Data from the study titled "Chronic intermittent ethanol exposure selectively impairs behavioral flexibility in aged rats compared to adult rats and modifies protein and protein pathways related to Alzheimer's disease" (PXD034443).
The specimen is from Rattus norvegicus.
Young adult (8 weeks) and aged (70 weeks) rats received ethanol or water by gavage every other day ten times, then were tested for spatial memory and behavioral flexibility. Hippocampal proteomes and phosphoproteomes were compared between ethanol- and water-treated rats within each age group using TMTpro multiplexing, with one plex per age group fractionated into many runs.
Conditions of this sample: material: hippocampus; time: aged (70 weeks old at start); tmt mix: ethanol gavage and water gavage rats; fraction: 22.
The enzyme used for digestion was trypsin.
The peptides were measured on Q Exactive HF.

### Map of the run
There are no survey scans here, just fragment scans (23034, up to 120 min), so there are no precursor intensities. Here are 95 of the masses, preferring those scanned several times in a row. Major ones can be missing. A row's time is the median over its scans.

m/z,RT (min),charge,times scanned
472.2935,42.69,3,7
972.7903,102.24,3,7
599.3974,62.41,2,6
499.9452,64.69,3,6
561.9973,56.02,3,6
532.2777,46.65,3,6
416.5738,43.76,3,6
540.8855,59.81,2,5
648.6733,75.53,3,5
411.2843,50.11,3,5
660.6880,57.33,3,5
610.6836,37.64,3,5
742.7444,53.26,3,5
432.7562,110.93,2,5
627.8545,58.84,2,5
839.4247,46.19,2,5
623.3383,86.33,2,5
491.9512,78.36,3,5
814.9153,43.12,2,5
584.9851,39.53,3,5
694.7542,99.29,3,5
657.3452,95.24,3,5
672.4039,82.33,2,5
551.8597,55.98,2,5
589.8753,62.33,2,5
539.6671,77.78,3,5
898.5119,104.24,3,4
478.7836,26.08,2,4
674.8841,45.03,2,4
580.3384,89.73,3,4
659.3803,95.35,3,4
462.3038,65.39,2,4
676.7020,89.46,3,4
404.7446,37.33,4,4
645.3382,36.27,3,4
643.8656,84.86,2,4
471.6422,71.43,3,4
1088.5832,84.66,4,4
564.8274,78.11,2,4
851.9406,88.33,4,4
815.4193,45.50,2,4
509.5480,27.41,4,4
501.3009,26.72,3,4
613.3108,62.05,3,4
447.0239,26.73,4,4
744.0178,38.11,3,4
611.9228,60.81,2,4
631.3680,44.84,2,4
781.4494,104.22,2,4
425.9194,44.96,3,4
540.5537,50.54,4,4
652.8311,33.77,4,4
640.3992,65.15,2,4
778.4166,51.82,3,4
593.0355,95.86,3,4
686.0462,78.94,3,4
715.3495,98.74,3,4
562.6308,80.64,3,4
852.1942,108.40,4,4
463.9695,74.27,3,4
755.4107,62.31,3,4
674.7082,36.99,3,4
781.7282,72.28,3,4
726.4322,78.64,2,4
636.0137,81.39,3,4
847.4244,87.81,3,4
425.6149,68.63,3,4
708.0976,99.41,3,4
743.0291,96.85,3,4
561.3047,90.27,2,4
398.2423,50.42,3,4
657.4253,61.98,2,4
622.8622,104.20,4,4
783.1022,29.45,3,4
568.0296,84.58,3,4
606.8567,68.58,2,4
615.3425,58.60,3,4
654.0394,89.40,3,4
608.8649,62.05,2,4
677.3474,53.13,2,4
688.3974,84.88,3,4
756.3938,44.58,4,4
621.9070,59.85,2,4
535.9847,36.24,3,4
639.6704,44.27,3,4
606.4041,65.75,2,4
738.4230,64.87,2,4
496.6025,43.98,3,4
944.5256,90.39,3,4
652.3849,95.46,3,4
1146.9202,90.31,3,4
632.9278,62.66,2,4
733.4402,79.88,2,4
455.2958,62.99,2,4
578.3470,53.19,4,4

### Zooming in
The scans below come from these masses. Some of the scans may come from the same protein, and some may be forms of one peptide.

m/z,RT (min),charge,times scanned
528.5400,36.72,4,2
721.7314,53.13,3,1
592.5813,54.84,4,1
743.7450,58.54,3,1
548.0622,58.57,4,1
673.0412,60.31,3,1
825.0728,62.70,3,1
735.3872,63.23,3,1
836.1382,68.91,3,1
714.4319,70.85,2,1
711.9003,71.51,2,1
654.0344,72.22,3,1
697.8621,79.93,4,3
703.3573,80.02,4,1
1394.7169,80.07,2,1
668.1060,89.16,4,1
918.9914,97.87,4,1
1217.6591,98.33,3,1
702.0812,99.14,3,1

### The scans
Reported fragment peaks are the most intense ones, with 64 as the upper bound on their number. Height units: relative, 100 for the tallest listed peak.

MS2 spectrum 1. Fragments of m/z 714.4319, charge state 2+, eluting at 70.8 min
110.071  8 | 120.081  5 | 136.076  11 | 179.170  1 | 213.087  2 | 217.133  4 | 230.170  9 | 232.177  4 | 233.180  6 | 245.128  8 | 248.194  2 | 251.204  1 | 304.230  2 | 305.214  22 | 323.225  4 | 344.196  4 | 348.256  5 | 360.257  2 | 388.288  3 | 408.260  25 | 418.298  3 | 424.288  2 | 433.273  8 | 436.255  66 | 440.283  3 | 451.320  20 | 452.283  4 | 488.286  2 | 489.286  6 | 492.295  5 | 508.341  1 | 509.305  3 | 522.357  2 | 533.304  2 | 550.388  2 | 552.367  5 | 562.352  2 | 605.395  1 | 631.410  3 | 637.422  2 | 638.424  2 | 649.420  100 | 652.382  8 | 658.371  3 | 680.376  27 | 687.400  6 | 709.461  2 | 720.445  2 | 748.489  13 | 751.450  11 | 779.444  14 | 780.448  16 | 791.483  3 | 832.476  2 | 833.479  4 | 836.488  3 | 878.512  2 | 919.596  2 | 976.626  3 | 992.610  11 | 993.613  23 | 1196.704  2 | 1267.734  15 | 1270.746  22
Assignment: [TMTpro]-MPFVPTK[TMTpro]
Confidence: 0.99
Alternative assignments: none close
Protein: Aminomethyltransferase (Amt, Q5XI85)
Assignments: 649.420 is y3; 436.255 is b1; 680.376 is b3; 408.260 is a1; 305.214 is tag ion; 451.320 is y1; 779.444 is b4; 748.489 is y4; 751.450 is a4; 992.610 is y6; 245.128 is PF internal; 652.382 is a3; 120.081 is F immonium; 552.367 is y2; 344.196 is PFV internal; 217.133 is PF-CO internal; 631.410 is y3-H2O; 533.304 is b2

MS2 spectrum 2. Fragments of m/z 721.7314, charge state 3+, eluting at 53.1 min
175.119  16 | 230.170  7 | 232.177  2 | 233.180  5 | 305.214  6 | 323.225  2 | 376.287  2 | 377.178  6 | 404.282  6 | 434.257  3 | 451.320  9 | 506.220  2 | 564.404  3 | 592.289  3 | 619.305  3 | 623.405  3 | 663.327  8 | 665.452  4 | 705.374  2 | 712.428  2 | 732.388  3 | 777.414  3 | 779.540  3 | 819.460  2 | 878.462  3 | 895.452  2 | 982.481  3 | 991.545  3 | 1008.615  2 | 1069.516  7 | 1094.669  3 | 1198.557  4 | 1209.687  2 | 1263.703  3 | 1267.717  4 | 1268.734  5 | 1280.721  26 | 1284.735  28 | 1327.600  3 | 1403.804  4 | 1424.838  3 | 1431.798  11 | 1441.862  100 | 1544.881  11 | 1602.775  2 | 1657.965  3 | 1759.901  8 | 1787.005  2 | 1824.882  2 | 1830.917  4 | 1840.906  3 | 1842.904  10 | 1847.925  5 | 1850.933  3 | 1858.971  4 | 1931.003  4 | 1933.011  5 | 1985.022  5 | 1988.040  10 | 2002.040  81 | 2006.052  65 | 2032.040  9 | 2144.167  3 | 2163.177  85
Assignment: [TMTpro]-VK[TMTpro]EESSYLLESN[Deamidated]R
Confidence: 0.98
Alternative assignments: none close
Protein: Protein RUFY3 (Rufy3, Q5FVJ0)
Assignments: 2163.177 is precursor; 175.119 is y1; 1431.798 is b7; 1544.881 is b8; 1759.901 is y12; 1069.516 is y9; 377.178 is y3; 404.282 is b1; 305.214 is tag ion; 1268.734 is b6; 1403.804 is a7; 1198.557 is y10; 1327.600 is y11; 1094.669 is b4; 619.305 is y5; 1657.965 is b9; 982.481 is y8; 732.388 is y6; 1787.005 is b10; 895.452 is y7; 376.287 is a1; 506.220 is y4

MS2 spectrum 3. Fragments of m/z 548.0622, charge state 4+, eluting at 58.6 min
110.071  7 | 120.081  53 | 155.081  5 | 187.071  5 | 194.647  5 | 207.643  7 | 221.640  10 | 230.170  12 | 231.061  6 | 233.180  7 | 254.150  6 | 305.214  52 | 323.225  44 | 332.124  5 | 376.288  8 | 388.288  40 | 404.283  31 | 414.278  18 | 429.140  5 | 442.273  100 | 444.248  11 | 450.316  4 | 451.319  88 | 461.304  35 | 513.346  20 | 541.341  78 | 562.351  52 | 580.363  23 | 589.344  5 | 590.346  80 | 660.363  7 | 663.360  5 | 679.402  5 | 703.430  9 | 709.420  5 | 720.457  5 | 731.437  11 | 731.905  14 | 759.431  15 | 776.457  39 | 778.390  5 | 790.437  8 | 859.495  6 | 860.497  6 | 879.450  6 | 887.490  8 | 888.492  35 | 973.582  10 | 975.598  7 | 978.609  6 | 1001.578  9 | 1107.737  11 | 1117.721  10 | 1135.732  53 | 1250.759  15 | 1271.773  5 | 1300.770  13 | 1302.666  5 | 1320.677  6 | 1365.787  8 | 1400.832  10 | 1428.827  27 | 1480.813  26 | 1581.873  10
Assignment: [TMTpro]-VGELK[TMTpro]DDD[Dehydrated]FEK[TMTpro]
Confidence: 0.50
Alternative assignments: [TMTpro]-VGELK[TMTpro]DDDFE[Dehydrated]K[TMTpro] 0.15; [TMTpro]-VGELK[TMTpro]DD[Dehydrated]DFEK[TMTpro] 0.15
The doubt is over which residue is modified.
Protein: Dual specificity mitogen-activated protein kinase kinase 1 (Map2k1, Q01986)
Assignments (first sequence): 451.319 is y1; 590.346 is b3; 1135.732 is b5; 120.081 is F immonium; 305.214 is tag ion; 562.351 is a3; 461.304 is b2; 404.283 is b1; 580.363 is y2; 1250.759 is b6; 731.905 is b8²⁺; 1107.737 is a5; 1581.873 is y8-H2O; 1117.721 is b5-H2O; 703.430 is b4; 376.288 is a1; 1365.787 is b7; 709.420 is y3-H2O; 663.360 is K[TMTpro]DD internal

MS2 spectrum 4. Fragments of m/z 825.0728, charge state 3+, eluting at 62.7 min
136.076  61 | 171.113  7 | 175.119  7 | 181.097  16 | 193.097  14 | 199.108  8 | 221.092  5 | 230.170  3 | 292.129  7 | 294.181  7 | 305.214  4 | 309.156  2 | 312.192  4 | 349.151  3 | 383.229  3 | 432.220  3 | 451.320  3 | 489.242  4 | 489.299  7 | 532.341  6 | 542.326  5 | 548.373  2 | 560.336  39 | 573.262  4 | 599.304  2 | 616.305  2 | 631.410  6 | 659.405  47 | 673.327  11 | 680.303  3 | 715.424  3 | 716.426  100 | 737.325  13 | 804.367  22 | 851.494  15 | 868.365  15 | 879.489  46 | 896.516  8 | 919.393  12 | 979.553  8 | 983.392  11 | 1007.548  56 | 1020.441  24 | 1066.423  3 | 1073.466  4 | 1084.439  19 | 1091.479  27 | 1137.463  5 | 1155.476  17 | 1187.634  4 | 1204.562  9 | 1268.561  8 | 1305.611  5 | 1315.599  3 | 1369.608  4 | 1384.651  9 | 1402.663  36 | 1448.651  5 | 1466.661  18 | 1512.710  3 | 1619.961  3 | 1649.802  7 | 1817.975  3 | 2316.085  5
Assignment: [TMTpro]-PSAVGYQPTLATDMGTM[Oxidation]QER
Confidence: 0.99
Alternative assignments: none close
Protein: ATP synthase F(1) complex catalytic subunit beta, mitochondrial (Atp5f1b, P10719)
Assignments: 716.426 is b5; 136.076 is Y immonium; 1007.548 is b7; 659.405 is b4; 879.489 is b6; 560.336 is b3; 1402.663 is y13-CH4SO; 1091.479 is y10-CH4SO; 1020.441 is y9-CH4SO; 804.367 is y7-CH4SO; 1084.439 is y9; 1466.661 is y13; 1155.476 is y10; 181.097 is PT-H2O internal; 851.494 is a6; 868.365 is y7; 193.097 is GY-CO internal; 737.325 is y6; 919.393 is y8-CH4SO; 673.327 is y6-CH4SO; 983.392 is y8; 1204.562 is y11-CH4SO; 199.108 is PT internal; 979.553 is a7; 1268.561 is y11; 171.113 is AV internal; 292.129 is YQ internal; 175.119 is y1; 489.299 is b2; 294.181 is PTL-H2O internal; 631.410 is a4; 532.341 is a3; 221.092 is GY internal; 1448.651 is y13-H2O; 542.326 is b3-H2O; 1305.611 is y12-CH4SO; 1137.463 is y10-H2O; 312.192 is PTL internal; 305.214 is tag ion; 1369.608 is y12; 1187.634 is b9-H2O; 349.151 is GYQ internal; 383.229 is PTLA internal; 680.303 is y5; 1066.423 is y9-H2O; 432.220 is y3; 599.304 is PTLATD internal; 616.305 is y5-CH4SO

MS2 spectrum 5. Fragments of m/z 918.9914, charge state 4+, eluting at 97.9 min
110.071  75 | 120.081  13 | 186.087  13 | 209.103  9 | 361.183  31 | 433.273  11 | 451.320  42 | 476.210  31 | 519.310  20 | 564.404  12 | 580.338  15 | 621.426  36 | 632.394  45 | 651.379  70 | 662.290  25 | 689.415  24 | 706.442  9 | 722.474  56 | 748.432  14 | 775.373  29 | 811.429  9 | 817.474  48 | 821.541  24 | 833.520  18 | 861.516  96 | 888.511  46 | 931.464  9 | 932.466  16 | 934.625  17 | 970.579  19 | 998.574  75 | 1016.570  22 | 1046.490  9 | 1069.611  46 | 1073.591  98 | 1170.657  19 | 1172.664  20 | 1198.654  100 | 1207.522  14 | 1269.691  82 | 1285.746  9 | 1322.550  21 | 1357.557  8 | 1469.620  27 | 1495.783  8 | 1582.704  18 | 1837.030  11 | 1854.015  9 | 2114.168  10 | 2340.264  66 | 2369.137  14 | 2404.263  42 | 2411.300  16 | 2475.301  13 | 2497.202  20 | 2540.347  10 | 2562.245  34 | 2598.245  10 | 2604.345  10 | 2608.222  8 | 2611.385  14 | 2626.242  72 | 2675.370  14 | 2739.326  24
Assignment: [TMTpro]-QFAPIHAEAPEFIEM[Oxidation]SVEQEILVTGIK[TMTpro] and a sodium ion in place of a proton (+21.982 Da), position not fixed by the fragments
Confidence: 0.85
Alternative assignments: none close
Protein: ATP synthase F(1) complex catalytic subunit beta, mitochondrial (Atp5f1b, P10719)
Assignments: 1198.654 is b8; 861.516 is b5; 1269.691 is b9; 110.071 is H immonium; 998.574 is b6; 2626.242 is b20; 651.379 is b3; 2340.264 is y18-CH4SO; 722.474 is y4; 1069.611 is b7; 2404.263 is y18; 451.320 is y1; 621.426 is y3; 2562.245 is b20-CH4SO; 821.541 is y5; 2739.326 is b21; 2497.202 is b19; 1170.657 is a8; 970.579 is a6; 833.520 is a5; 934.625 is y6; 2411.300 is y19-CH4SO; 580.338 is b2; 2611.385 is y21-CH4SO; 2675.370 is y21; 748.432 is b4; 2369.137 is b18; 120.081 is F immonium; 2475.301 is y19; 564.404 is y2; 433.273 is b1; 2114.168 is y16-CH4SO; 2540.347 is y20-CH4SO; 2598.245 is a20; 2604.345 is y20; 209.103 is HA internal; 1854.015 is y14-CH4SO; 1495.783 is b11; 2608.222 is b20-H2O

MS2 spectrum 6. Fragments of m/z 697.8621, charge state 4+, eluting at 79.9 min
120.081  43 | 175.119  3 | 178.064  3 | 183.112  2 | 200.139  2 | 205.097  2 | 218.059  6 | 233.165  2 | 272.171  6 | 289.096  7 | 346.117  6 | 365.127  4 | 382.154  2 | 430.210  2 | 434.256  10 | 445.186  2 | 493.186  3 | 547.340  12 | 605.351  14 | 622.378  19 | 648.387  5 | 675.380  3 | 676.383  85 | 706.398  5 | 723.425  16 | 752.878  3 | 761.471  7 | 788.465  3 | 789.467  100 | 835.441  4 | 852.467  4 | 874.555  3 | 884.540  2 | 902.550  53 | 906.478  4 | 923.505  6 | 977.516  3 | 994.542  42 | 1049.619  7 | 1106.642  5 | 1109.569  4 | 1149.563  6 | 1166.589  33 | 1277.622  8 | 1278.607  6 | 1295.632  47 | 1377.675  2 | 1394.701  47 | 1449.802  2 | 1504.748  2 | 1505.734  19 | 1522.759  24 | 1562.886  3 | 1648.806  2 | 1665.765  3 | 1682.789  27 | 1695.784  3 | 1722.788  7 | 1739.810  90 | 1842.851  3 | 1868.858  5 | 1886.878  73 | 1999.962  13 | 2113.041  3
Assignment: [TMTpro]-ELELLFGC[Carbamidomethyl]QVEGDAAETPPRPR
Confidence: 0.99
Alternative assignments: none close
Protein: Dual specificity mitogen-activated protein kinase kinase 1 (Map2k1, Q01986)
Assignments: 789.467 is b4; 1739.810 is y16; 676.383 is b3; 1886.878 is y17; 902.550 is b5; 1295.632 is y12; 1394.701 is y13; 120.081 is F immonium; 994.542 is y9; 1166.589 is y11; 1682.789 is y15; 1522.759 is y14; 1505.734 is y14-NH3; 622.378 is y5; 723.425 is y6; 605.351 is y5-NH3; 1999.962 is y18; 547.340 is b2; 434.256 is b1; 1277.622 is y12-H2O; 1049.619 is b6; 1722.788 is y16-NH3; 289.096 is C[Carbamidomethyl]Q internal; 761.471 is a4; 1149.563 is y11-NH3; 218.059 is GC[Carbamidomethyl] internal; 1278.607 is y12-NH3; 272.171 is y2; 923.505 is y8; 346.117 is GC[Carbamidomethyl]Q internal; 1868.858 is y17-H2O; 706.398 is y6-NH3; 648.387 is a3; 1106.642 is b7; 1109.569 is y10; 365.127 is FGC[Carbamidomethyl] internal; 852.467 is y7; 835.441 is y7-NH3; 906.478 is y8-NH3; 977.516 is y9-NH3; 752.878 is y14-H2O²⁺; 175.119 is y1; 2113.041 is y19; 1665.765 is y15-NH3; 874.555 is a5; 493.186 is FGC[Carbamidomethyl]Q internal; 205.097 is FG internal; 1377.675 is y13-NH3; 1504.748 is y14-H2O; 445.186 is GC[Carbamidomethyl]QV internal; 884.540 is b5-H2O

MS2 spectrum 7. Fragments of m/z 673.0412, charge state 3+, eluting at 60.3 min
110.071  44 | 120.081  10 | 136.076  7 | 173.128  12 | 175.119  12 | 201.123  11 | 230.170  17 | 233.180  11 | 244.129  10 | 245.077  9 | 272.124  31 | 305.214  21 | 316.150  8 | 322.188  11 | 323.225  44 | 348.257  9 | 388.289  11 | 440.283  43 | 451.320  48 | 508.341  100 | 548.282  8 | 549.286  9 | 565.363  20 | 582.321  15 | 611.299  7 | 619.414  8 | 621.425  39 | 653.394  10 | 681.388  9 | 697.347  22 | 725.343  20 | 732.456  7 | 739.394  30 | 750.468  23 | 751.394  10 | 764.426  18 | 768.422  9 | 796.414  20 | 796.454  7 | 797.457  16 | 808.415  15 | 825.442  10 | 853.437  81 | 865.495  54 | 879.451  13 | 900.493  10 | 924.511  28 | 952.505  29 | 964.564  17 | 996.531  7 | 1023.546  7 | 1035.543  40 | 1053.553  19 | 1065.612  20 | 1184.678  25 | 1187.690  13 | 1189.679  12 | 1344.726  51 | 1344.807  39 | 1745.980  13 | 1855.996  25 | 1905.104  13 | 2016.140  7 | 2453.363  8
Assignment: [TMTpro]-VD[Carbamidomethyl]YGGVTVDELGK[TMTpro]
Confidence: 0.70
Alternative assignments: none close
Protein: Phosphatidylethanolamine-binding protein 1 (Pebp1, P31044), if the peptide is right
Assignments: 508.341 is y2; 853.437 is b5; 865.495 is y5; 451.320 is y1; 1035.543 is b7-H2O; 621.425 is y3; 739.394 is b3; 952.505 is b6; 924.511 is a6; 750.468 is y4; 305.214 is tag ion; 1065.612 is y7; 796.414 is b4; 1053.553 is b7; 964.564 is y6; 173.128 is VT-CO internal; 201.123 is VT internal; 825.442 is a5; 768.422 is a4; 245.077 is DE internal; 316.150 is TVD internal; 732.456 is y4-H2O; 136.076 is Y immonium

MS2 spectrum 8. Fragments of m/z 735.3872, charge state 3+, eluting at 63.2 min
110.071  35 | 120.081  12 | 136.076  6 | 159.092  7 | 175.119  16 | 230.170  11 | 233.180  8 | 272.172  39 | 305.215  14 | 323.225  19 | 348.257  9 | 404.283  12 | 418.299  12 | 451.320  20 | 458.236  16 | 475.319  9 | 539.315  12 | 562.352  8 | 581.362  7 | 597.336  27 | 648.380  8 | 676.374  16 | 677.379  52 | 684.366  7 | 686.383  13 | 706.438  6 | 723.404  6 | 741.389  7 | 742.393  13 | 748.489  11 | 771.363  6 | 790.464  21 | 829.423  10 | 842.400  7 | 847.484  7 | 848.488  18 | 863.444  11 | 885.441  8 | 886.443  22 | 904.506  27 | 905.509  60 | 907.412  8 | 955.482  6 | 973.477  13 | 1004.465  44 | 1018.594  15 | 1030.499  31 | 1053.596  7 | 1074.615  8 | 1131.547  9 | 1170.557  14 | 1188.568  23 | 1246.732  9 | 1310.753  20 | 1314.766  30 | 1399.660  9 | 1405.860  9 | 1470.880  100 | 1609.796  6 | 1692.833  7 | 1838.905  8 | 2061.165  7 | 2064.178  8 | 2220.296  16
Assignment: [TMTpro]-VASDLGGLGTGSGSGSPVEPR
Confidence: 0.99
Alternative assignments: none close
Protein: Multiple epidermal growth factor-like domains protein 8 (Megf8, Q9QYP0)
Assignments: 677.379 is b4; 272.172 is y2; 597.336 is y5; 904.506 is b7; 790.464 is b5; 175.119 is y1; 305.215 is tag ion; 404.283 is b1; 475.319 is b2; 885.441 is y9; 562.352 is b3; 1074.615 is b9; 684.366 is y6; 741.389 is y7; 847.484 is b6

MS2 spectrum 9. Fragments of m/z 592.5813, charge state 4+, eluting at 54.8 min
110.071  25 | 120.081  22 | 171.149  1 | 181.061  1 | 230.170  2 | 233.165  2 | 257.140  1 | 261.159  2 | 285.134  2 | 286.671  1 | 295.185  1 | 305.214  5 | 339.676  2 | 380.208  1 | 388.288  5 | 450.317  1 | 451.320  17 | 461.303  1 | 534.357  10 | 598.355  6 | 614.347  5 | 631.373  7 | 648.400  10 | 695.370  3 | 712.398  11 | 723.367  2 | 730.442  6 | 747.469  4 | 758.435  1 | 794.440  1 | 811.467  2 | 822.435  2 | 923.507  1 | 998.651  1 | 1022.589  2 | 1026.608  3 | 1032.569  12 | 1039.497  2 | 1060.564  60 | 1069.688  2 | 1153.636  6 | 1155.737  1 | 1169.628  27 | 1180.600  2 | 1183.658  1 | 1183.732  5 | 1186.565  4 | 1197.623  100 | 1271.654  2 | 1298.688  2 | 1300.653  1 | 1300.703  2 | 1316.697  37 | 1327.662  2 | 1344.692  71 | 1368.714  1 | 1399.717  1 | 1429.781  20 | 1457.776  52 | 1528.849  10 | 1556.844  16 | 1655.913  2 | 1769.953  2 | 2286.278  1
Assignment: [TMTpro]-FREWHHFLVVNM[Oxidation]K[TMTpro]
Confidence: 0.99
Alternative assignments: none close
Protein: Phosphatidylethanolamine-binding protein 1 (Pebp1, P31044)
Assignments: 1197.623 is b6; 1344.692 is b7; 1060.564 is b5; 1457.776 is b8; 1316.697 is a7; 1169.628 is a6; 110.071 is H immonium; 120.081 is F immonium; 1429.781 is a8; 451.320 is y1; 1556.844 is b9; 1032.569 is a5; 712.398 is y3; 648.400 is y3-CH4SO; 534.357 is y2-CH4SO; 1528.849 is a9; 598.355 is y2; 305.214 is tag ion; 747.469 is y4-CH4SO; 695.370 is y3-NH3; 1655.913 is b10; 811.467 is y4; 1180.600 is b6-NH3; 1769.953 is b11; 285.134 is HF internal; 1327.662 is b7-NH3; 261.159 is FL internal; 233.165 is FL-CO internal; 794.440 is y4-NH3; 923.507 is b4; 257.140 is HF-CO internal

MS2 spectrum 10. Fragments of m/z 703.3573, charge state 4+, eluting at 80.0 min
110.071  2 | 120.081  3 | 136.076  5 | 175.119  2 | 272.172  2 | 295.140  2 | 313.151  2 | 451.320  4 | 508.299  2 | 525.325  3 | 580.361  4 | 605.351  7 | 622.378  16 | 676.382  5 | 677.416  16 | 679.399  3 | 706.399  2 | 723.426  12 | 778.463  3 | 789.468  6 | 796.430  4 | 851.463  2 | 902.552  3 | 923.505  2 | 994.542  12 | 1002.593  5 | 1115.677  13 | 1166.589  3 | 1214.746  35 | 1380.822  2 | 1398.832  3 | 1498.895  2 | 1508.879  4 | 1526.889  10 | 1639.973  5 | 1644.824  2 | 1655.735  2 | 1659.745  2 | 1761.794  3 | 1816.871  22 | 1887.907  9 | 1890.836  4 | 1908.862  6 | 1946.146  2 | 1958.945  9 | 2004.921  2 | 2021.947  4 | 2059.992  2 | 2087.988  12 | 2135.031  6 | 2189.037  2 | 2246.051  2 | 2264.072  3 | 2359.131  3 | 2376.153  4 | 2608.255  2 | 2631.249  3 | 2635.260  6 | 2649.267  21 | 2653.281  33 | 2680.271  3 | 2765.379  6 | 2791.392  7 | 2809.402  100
Relative to scan 6, this peptide measures about 21.98 Da heavier. Recurring here: that scan's b5, y1, y2, y5, y6, y8, y9 and y11. Shifted by that mass: that scan's y16 to 1761.794, y17 to 1908.862, y18 to 2021.947, y19 to 2135.031.
Assignment: [TMTpro]-ELELLFGC[Carbamidomethyl]QVEGDAAETPPRPR + a sodium ion in place of a proton (+21.982 Da) (site open)
Confidence: 0.90
Alternative assignments: none close
Protein: Dual specificity mitogen-activated protein kinase kinase 1 (Map2k1, Q01986)
Assignments: 1816.871 is b13; 622.378 is y5; 994.542 is y9; 2087.988 is b16; 723.426 is y6; 1887.907 is b14; 1958.945 is b15; 605.351 is y5-NH3; 789.468 is b4; 2135.031 is y19; 1908.862 is y17; 676.382 is b3; 2021.947 is y18; 1890.836 is y17-H2O; 120.081 is F immonium; 1166.589 is y11; 525.325 is y4; 2264.072 is y20; 1761.794 is y16; 2359.131 is y21-H2O; 902.552 is b5; 1644.824 is b11; 272.172 is y2; 508.299 is y4-NH3; 2059.992 is a16; 2246.051 is y20-H2O; 706.399 is y6-NH3; 175.119 is y1; 2189.037 is b17; 2004.921 is y18-NH3; 923.505 is y8

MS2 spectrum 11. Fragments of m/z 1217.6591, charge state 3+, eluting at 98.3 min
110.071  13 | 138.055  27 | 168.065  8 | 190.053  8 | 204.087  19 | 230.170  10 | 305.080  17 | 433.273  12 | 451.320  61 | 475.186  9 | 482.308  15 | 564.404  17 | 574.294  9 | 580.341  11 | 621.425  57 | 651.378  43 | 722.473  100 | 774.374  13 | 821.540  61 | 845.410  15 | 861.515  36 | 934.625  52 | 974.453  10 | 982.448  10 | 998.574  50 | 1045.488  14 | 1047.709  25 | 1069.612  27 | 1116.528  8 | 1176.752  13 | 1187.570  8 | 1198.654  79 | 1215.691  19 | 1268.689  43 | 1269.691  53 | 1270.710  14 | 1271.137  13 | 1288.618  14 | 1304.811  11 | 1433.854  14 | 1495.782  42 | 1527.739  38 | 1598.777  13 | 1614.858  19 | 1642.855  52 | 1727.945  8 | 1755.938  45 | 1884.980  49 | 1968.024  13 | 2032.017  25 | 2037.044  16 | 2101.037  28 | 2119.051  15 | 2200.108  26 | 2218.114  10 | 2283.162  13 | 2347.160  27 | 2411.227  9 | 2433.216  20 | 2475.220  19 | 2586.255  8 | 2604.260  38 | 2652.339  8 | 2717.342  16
Relative to scan 5, this peptide measures about 21.98 Da lighter. Shared peaks include scan 5's b9, b11, y1, y2, y3, y4, y5 and y6. Shifted by that mass: that scan's b18 to 2347.160, b19 to 2475.220, b20 to 2604.260, b21 to 2717.342.
Assignment: [TMTpro]-QFAPIHAEAPEFIEM[Oxidation]SVEQEILVTGIK[TMTpro]
Confidence: 0.99
Alternative assignments: none close
Protein: ATP synthase F(1) complex catalytic subunit beta, mitochondrial (Atp5f1b, P10719)
Assignments: 722.473 is y4; 1198.654 is b8; 451.320 is y1; 821.540 is y5; 621.425 is y3; 1269.691 is b9; 934.625 is y6; 1642.855 is b12; 998.574 is b6; 1884.980 is b14; 1755.938 is b13; 651.378 is b3; 1495.782 is b11; 2604.260 is b20; 861.515 is b5; 2101.037 is b16-H2O; 1069.612 is b7; 2347.160 is b18; 2200.108 is b17-H2O; 2032.017 is b15; 1047.709 is y7; 2475.220 is b19; 1614.858 is a12; 564.404 is y2; 2717.342 is b21; 2119.051 is b16; 1433.854 is y10; 1968.024 is b15-CH4SO; 1176.752 is y8; 2283.162 is b18-CH4SO; 110.071 is H immonium; 433.273 is b1; 1304.811 is y9; 580.341 is b2; 2218.114 is b17; 2411.227 is b19-CH4SO; 2586.255 is b20-H2O; 1727.945 is a13

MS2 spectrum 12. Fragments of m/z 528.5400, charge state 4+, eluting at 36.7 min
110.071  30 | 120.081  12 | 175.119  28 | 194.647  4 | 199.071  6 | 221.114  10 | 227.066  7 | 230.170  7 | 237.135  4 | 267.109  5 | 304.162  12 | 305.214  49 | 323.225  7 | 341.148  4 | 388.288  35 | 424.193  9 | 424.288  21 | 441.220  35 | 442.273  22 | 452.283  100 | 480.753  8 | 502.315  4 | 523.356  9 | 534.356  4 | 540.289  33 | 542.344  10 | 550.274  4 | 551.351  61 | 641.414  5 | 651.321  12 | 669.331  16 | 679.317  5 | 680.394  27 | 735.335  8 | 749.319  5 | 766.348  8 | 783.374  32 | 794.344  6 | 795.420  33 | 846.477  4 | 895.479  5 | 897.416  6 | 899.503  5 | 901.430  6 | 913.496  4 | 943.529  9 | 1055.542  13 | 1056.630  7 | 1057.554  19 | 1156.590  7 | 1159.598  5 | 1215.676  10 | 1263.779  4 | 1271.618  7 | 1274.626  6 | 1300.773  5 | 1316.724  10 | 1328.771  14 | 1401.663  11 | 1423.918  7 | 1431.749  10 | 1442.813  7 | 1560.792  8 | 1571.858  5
Assignment: [TMTpro]-FVEDTK[TMTpro]NEVHER
Confidence: 0.99
Alternative assignments: none close
Protein: Carbonyl reductase [NADPH] 3 (Cbr3, B2GV72)
Assignments: 452.283 is b1; 551.351 is b2; 305.214 is tag ion; 441.220 is y3; 540.289 is y4; 795.420 is b4; 783.374 is y6; 110.071 is H immonium; 175.119 is y1; 680.394 is b3; 424.288 is a1; 669.331 is y5; 1328.771 is b6; 304.162 is y2; 120.081 is F immonium; 651.321 is y5-H2O; 1215.676 is y7; 1431.749 is y9; 221.114 is y3²⁺; 1316.724 is y8; 424.193 is y3-NH3; 523.356 is a2; 766.348 is y6-NH3; 1560.792 is y10; 1442.813 is b7; 267.109 is HE internal; 1571.858 is b8; 1300.773 is a6; 237.135 is VH internal; 534.356 is TK[TMTpro] internal

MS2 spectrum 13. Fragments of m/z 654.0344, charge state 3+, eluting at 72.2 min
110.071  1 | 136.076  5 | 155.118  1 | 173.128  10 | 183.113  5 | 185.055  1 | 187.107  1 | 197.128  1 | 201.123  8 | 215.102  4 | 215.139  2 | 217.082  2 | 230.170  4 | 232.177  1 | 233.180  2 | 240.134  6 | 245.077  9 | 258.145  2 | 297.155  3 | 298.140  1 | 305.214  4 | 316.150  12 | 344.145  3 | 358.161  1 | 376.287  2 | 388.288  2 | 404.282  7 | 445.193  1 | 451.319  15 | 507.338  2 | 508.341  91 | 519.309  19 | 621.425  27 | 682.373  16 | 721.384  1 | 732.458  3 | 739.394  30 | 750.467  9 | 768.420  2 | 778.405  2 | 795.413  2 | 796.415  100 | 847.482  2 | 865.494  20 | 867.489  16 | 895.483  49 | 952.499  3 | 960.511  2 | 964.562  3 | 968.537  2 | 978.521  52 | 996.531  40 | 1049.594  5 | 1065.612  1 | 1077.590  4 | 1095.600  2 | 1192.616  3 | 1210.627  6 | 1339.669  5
Assignment: [TMTpro]-VDYGGVTVDELGK[TMTpro]
Confidence: 0.99
Alternative assignments: none close
Protein: Phosphatidylethanolamine-binding protein 1 (Pebp1, P31044)
Assignments: 796.415 is b5; 508.341 is y2; 978.521 is b7-H2O; 895.483 is b6; 996.531 is b7; 739.394 is b4; 621.425 is y3; 865.494 is y5; 519.309 is b2; 682.373 is b3; 867.489 is a6; 451.319 is y1; 316.150 is TVD internal; 173.128 is VT-CO internal; 245.077 is DE internal; 750.467 is y4; 201.123 is VT internal; 404.282 is b1; 240.134 is GVT-H2O internal; 1210.627 is b9; 1339.669 is b10; 136.076 is Y immonium; 183.113 is VT-H2O internal; 1077.590 is b8-H2O; 215.102 is VD internal; 305.214 is tag ion; 964.562 is y6; 732.458 is y4-H2O; 344.145 is VDE internal; 1192.616 is b9-H2O; 847.482 is y5-H2O; 217.082 is DE-CO internal; 1095.600 is b8; 768.420 is a5; 778.405 is b5-H2O; 376.287 is a1; 258.145 is GVT internal; 968.537 is a7; 1065.612 is y7; 445.193 is TVDE internal; 298.140 is TVD-H2O internal; 187.107 is VD-CO internal; 358.161 is DEL internal

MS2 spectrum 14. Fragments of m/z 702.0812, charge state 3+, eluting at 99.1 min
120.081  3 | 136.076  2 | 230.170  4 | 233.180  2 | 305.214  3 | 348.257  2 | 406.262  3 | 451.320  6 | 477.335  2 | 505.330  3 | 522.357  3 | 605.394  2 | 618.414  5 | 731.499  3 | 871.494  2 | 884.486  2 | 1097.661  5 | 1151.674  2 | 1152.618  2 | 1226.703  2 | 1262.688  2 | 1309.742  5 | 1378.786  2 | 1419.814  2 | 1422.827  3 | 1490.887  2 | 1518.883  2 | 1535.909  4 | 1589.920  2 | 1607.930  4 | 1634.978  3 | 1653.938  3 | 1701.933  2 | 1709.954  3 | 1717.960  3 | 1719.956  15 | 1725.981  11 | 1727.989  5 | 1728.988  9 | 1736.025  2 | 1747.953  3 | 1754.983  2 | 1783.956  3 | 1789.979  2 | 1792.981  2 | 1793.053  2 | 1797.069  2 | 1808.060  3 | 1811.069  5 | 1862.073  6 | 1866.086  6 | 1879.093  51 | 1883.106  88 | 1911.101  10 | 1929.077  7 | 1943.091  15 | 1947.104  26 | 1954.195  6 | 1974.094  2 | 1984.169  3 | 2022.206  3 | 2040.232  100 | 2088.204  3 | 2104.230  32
Assignment: no peptide assigned

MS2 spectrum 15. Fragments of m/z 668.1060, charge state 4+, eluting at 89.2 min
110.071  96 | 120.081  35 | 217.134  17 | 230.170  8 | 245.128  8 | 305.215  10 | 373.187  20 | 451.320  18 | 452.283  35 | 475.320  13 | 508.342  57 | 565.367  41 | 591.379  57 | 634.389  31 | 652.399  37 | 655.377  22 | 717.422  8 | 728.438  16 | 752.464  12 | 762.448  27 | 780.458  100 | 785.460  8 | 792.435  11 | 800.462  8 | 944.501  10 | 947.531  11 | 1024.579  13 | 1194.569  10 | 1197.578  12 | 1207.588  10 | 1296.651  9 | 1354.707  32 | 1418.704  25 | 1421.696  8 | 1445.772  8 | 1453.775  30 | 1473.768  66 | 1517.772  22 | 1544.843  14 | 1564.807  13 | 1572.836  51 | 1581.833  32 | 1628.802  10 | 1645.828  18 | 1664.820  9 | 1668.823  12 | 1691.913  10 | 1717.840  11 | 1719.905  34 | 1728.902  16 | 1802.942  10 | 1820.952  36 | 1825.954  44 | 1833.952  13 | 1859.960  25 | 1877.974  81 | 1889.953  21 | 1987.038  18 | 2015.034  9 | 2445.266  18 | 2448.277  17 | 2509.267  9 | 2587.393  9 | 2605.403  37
Assignment: [TMTpro]-FLSQPFQVAEVFTGHM[Oxidation]GK[TMTpro] plus a sodium ion in place of a proton (+21.982 Da), site not determined
Confidence: 0.90
Alternative assignments: none close
Protein: ATP synthase F(1) complex catalytic subunit beta, mitochondrial (Atp5f1b, P10719)
Assignments: 780.458 is b4; 110.071 is H immonium; 1877.974 is b14; 1473.768 is b10; 591.379 is y3-CH4SO; 508.342 is y2; 1572.836 is b11; 1825.954 is y14-CH4SO; 565.367 is b2; 652.399 is b3; 1820.952 is b13; 120.081 is F immonium; 452.283 is b1; 1719.905 is b12; 1354.707 is y10-CH4SO; 1581.833 is y12-CH4SO; 634.389 is b3-H2O; 1453.775 is y11-CH4SO; 762.448 is b4-H2O; 1418.704 is y10; 1859.960 is b14-H2O; 655.377 is y3; 1517.772 is y11; 1889.953 is y14; 373.187 is QPF internal; 451.320 is y1; 1645.828 is y12; 1987.038 is a15; 217.134 is PF-CO internal; 1728.902 is y13-CH4SO; 728.438 is y4-CH4SO; 1544.843 is a11; 1024.579 is b6; 752.464 is a4; 792.435 is y4; 305.215 is tag ion; 1802.942 is b13-H2O; 1628.802 is y12-NH3; 1691.913 is a12; 2015.034 is b15; 1445.772 is a10; 785.460 is y5-CH4SO; 245.128 is PF internal

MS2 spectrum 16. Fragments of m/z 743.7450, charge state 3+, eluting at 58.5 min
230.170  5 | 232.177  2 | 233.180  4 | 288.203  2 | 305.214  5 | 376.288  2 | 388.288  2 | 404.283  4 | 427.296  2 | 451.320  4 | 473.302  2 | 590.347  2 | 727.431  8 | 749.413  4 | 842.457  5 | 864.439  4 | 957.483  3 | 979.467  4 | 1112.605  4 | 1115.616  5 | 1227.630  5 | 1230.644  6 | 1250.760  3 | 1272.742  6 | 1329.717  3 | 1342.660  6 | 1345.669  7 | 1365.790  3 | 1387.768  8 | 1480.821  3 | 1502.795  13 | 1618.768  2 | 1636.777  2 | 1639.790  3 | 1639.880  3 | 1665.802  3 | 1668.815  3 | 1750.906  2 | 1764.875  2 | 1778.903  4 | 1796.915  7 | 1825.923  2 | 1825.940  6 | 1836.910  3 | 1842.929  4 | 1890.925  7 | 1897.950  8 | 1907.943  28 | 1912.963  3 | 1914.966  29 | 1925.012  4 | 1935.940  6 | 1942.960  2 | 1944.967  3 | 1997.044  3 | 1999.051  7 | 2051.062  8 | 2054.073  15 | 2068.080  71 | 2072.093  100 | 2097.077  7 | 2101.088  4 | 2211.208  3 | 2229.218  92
Assignment: [TMTpro]-VGELK[TMTpro]DDDFEK[TMTpro], carrying a sodium ion in place of a proton (+21.982 Da) at an undetermined site
Confidence: 0.40
Alternative assignments: none close
Protein: Dual specificity mitogen-activated protein kinase kinase 1 (Map2k1, Q01986), if the peptide is right
Assignments: 2229.218 is precursor; 1502.795 is b8; 727.431 is y3; 1387.768 is b7; 1272.742 is b6; 1825.940 is y10; 305.214 is tag ion; 842.457 is y4; 1778.903 is b10; 404.283 is b1; 451.320 is y1; 1639.880 is y8; 957.483 is y5; 590.347 is b3; 376.288 is a1; 1750.906 is y9-H2O

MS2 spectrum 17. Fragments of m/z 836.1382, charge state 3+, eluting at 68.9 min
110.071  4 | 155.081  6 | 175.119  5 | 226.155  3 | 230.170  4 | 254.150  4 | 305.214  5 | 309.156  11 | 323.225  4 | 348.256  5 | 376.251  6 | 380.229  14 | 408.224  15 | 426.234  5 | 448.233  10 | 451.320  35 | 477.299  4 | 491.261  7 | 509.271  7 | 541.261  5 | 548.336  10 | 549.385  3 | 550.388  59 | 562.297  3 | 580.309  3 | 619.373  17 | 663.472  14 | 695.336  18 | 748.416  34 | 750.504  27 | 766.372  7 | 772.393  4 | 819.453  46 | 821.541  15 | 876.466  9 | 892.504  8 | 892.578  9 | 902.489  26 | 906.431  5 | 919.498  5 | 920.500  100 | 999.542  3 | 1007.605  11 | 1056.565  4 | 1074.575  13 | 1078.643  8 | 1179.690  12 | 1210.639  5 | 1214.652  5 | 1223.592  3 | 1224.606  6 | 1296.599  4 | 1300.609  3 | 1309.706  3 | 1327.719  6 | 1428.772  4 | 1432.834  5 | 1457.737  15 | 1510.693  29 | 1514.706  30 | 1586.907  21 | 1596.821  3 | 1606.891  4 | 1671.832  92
Assignment: [TMTpro]-ATAAEATPGPGVTADAASIVK[TMTpro]
Confidence: 0.99
Alternative assignments: none close
Protein: H/ACA ribonucleoprotein complex subunit DKC1 (Dkc1, P40615)
Assignments: 920.500 is b7; 550.388 is y2; 819.453 is b6; 451.320 is y1; 748.416 is b5; 750.504 is y4; 902.489 is b7-H2O; 1586.907 is y14; 619.373 is b4; 408.224 is PGPGV internal; 821.541 is y5; 663.472 is y3; 1074.575 is b9; 1179.690 is y9; 309.156 is PGPG internal; 1007.605 is y7; 548.336 is b3; 892.578 is y6; 1078.643 is y8; 892.504 is a7; 509.271 is PGPGVT internal; 376.251 is b1; 155.081 is PG internal; 1327.719 is b12; 1432.834 is y12; 426.234 is PGVTA internal; 1210.639 is b11-H2O; 305.214 is tag ion; 348.256 is a1; 541.261 is PGVTAD internal; 477.299 is b2; 1428.772 is b13; 254.150 is PGV internal; 1056.565 is b9-H2O; 1309.706 is b12-H2O; 1596.821 is b15-H2O; 999.542 is b8-H2O

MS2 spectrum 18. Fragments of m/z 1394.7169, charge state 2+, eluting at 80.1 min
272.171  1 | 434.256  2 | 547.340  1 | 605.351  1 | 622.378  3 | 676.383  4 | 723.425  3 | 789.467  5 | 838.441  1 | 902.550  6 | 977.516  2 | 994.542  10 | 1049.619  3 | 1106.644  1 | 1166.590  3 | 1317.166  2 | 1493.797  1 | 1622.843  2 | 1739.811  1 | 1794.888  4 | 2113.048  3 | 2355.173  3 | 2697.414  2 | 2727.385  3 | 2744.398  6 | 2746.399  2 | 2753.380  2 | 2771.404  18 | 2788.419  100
The same neutral mass as scan 6, in a different charge state and at about the same time. Shared peaks include scan 6's b7, y2, y5, y6, y9, y11, y16 and y19.
Assignment: [TMTpro]-ELELLFGC[Carbamidomethyl]QVEGDAAETPPRPR
Confidence: 0.99
Alternative assignments: none close
Protein: Dual specificity mitogen-activated protein kinase kinase 1 (Map2k1, Q01986)
Assignments: 2788.419 is precursor; 994.542 is y9; 902.550 is b5; 789.467 is b4; 676.383 is b3; 1794.888 is b13; 723.425 is y6; 622.378 is y5; 2355.173 is y21; 1049.619 is b6; 2113.048 is y19; 1166.590 is y11; 434.256 is b1; 977.516 is y9-NH3; 1622.843 is b11; 605.351 is y5-NH3; 272.171 is y2; 547.340 is b2; 1493.797 is b10; 1106.644 is b7; 1739.811 is y16

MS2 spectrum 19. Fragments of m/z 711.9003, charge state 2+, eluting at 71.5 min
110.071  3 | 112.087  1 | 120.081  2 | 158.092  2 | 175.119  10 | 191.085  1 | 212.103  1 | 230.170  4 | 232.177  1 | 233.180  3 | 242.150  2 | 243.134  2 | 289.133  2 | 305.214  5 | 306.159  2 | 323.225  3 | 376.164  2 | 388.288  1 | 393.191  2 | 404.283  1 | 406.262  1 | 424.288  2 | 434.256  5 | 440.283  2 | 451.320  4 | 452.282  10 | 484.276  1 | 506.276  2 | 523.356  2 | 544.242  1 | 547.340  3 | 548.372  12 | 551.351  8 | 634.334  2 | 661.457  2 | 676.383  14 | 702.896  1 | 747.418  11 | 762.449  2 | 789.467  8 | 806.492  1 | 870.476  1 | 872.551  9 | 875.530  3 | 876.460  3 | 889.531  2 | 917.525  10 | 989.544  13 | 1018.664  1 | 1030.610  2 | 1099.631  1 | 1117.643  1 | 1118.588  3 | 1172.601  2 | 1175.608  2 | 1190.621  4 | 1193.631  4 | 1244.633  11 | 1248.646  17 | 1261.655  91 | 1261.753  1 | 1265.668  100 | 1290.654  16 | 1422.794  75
Assignment: [TMTpro]-ELELQISMR
Confidence: 0.99
Alternative assignments: none close
Protein: Protein RUFY3 (Rufy3, Q5FVJ0)
Assignments: 1422.794 is precursor; 676.383 is b3; 989.544 is y8; 747.418 is y6; 917.525 is b5; 175.119 is y1; 789.467 is b4; 434.256 is b1; 305.214 is tag ion; 876.460 is y7; 547.340 is b2; 158.092 is y1-NH3; 376.164 is y3-NH3; 393.191 is y3; 1030.610 is b6; 634.334 is y5; 506.276 is y4; 306.159 is y2; 289.133 is y2-NH3; 889.531 is a5; 1117.643 is b7; 112.087 is R-NH3 immonium; 702.896 is precursor-H2O²⁺; 406.262 is a1; 1099.631 is b7-H2O
Probable second peptide in the scan: [TMTpro]-FVPNLPK[TMTpro] [z=2] - 451.320 is y1; 548.372 is y2; 551.351 is b2; 661.457 is y3; 762.449 is b4; 872.551 is y5; 875.530 is b5

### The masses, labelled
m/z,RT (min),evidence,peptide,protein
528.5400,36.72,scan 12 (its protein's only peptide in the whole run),[TMTpro]-FVEDTK[TMTpro]NEVHER,Cbr3 (rests on one peptide)
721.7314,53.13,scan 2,[TMTpro]-VK[TMTpro]EESSYLLESN[Deamidated]R,Rufy3
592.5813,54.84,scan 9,[TMTpro]-FREWHHFLVVNM[Oxidation]K[TMTpro],Pebp1
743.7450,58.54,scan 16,[TMTpro]-VGELK[TMTpro]DDDFEK[TMTpro] + a sodium ion in place of a proton (+21.982 Da) (site open) (only a guess),"Map2k1, if the peptide is right"
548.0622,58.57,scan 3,[TMTpro]-VGELK[TMTpro]DDD[Dehydrated]FEK[TMTpro] (site uncertain),Map2k1
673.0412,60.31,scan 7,[TMTpro]-VD[Carbamidomethyl]YGGVTVDELGK[TMTpro] (uncertain),"Pebp1, if the peptide is right"
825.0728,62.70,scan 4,[TMTpro]-PSAVGYQPTLATDMGTM[Oxidation]QER,Atp5f1b
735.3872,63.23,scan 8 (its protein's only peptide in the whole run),[TMTpro]-VASDLGGLGTGSGSGSPVEPR,Megf8 (rests on one peptide)
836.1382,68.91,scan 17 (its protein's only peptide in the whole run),[TMTpro]-ATAAEATPGPGVTADAASIVK[TMTpro],Dkc1 (rests on one peptide)
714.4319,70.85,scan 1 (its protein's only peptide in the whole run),[TMTpro]-MPFVPTK[TMTpro],Amt (rests on one peptide)
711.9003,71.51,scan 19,[TMTpro]-ELELQISMR,Rufy3
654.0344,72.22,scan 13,[TMTpro]-VDYGGVTVDELGK[TMTpro],Pebp1
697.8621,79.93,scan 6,[TMTpro]-ELELLFGC[Carbamidomethyl]QVEGDAAETPPRPR,Map2k1
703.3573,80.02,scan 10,[TMTpro]-ELELLFGC[Carbamidomethyl]QVEGDAAETPPRPR with a sodium ion in place of a proton (+21.982 Da) (unlocalised),Map2k1
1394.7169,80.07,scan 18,[TMTpro]-ELELLFGC[Carbamidomethyl]QVEGDAAETPPRPR,Map2k1
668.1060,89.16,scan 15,"[TMTpro]-FLSQPFQVAEVFTGHM[Oxidation]GK[TMTpro], carrying a sodium ion in place of a proton (+21.982 Da) at an undetermined site",Atp5f1b
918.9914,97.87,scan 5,[TMTpro]-QFAPIHAEAPEFIEM[Oxidation]SVEQEILVTGIK[TMTpro] with a sodium ion in place of a proton (+21.982 Da); the site is not settled,Atp5f1b
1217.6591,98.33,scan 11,[TMTpro]-QFAPIHAEAPEFIEM[Oxidation]SVEQEILVTGIK[TMTpro],Atp5f1b
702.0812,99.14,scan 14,unknown,-

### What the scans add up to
- Scans 2 and 19: 2 peptides of Protein RUFY3 (Rufy3, Q5FVJ0). These scans cover residues 316-328 and 362-370 of its 469 residues.
- Scans 3, 6, 10 and 18: 2 peptides of Dual specificity mitogen-activated protein kinase kinase 1 (Map2k1, Q01986). These scans cover residues 60-70 and 270-291 of its 393 residues. Scan 16 may belong here too.
- Scans 4, 5, 11 and 15: 3 peptides of ATP synthase F(1) complex catalytic subunit beta, mitochondrial (Atp5f1b, P10719). These scans cover residues 162-188, 326-345 and 463-480 of its 529 residues.
- Scans 9 and 13: 2 peptides of Phosphatidylethanolamine-binding protein 1 (Pebp1, P31044). These scans cover residues 27-39 and 81-93 of its 187 residues. Scan 7 may belong here too.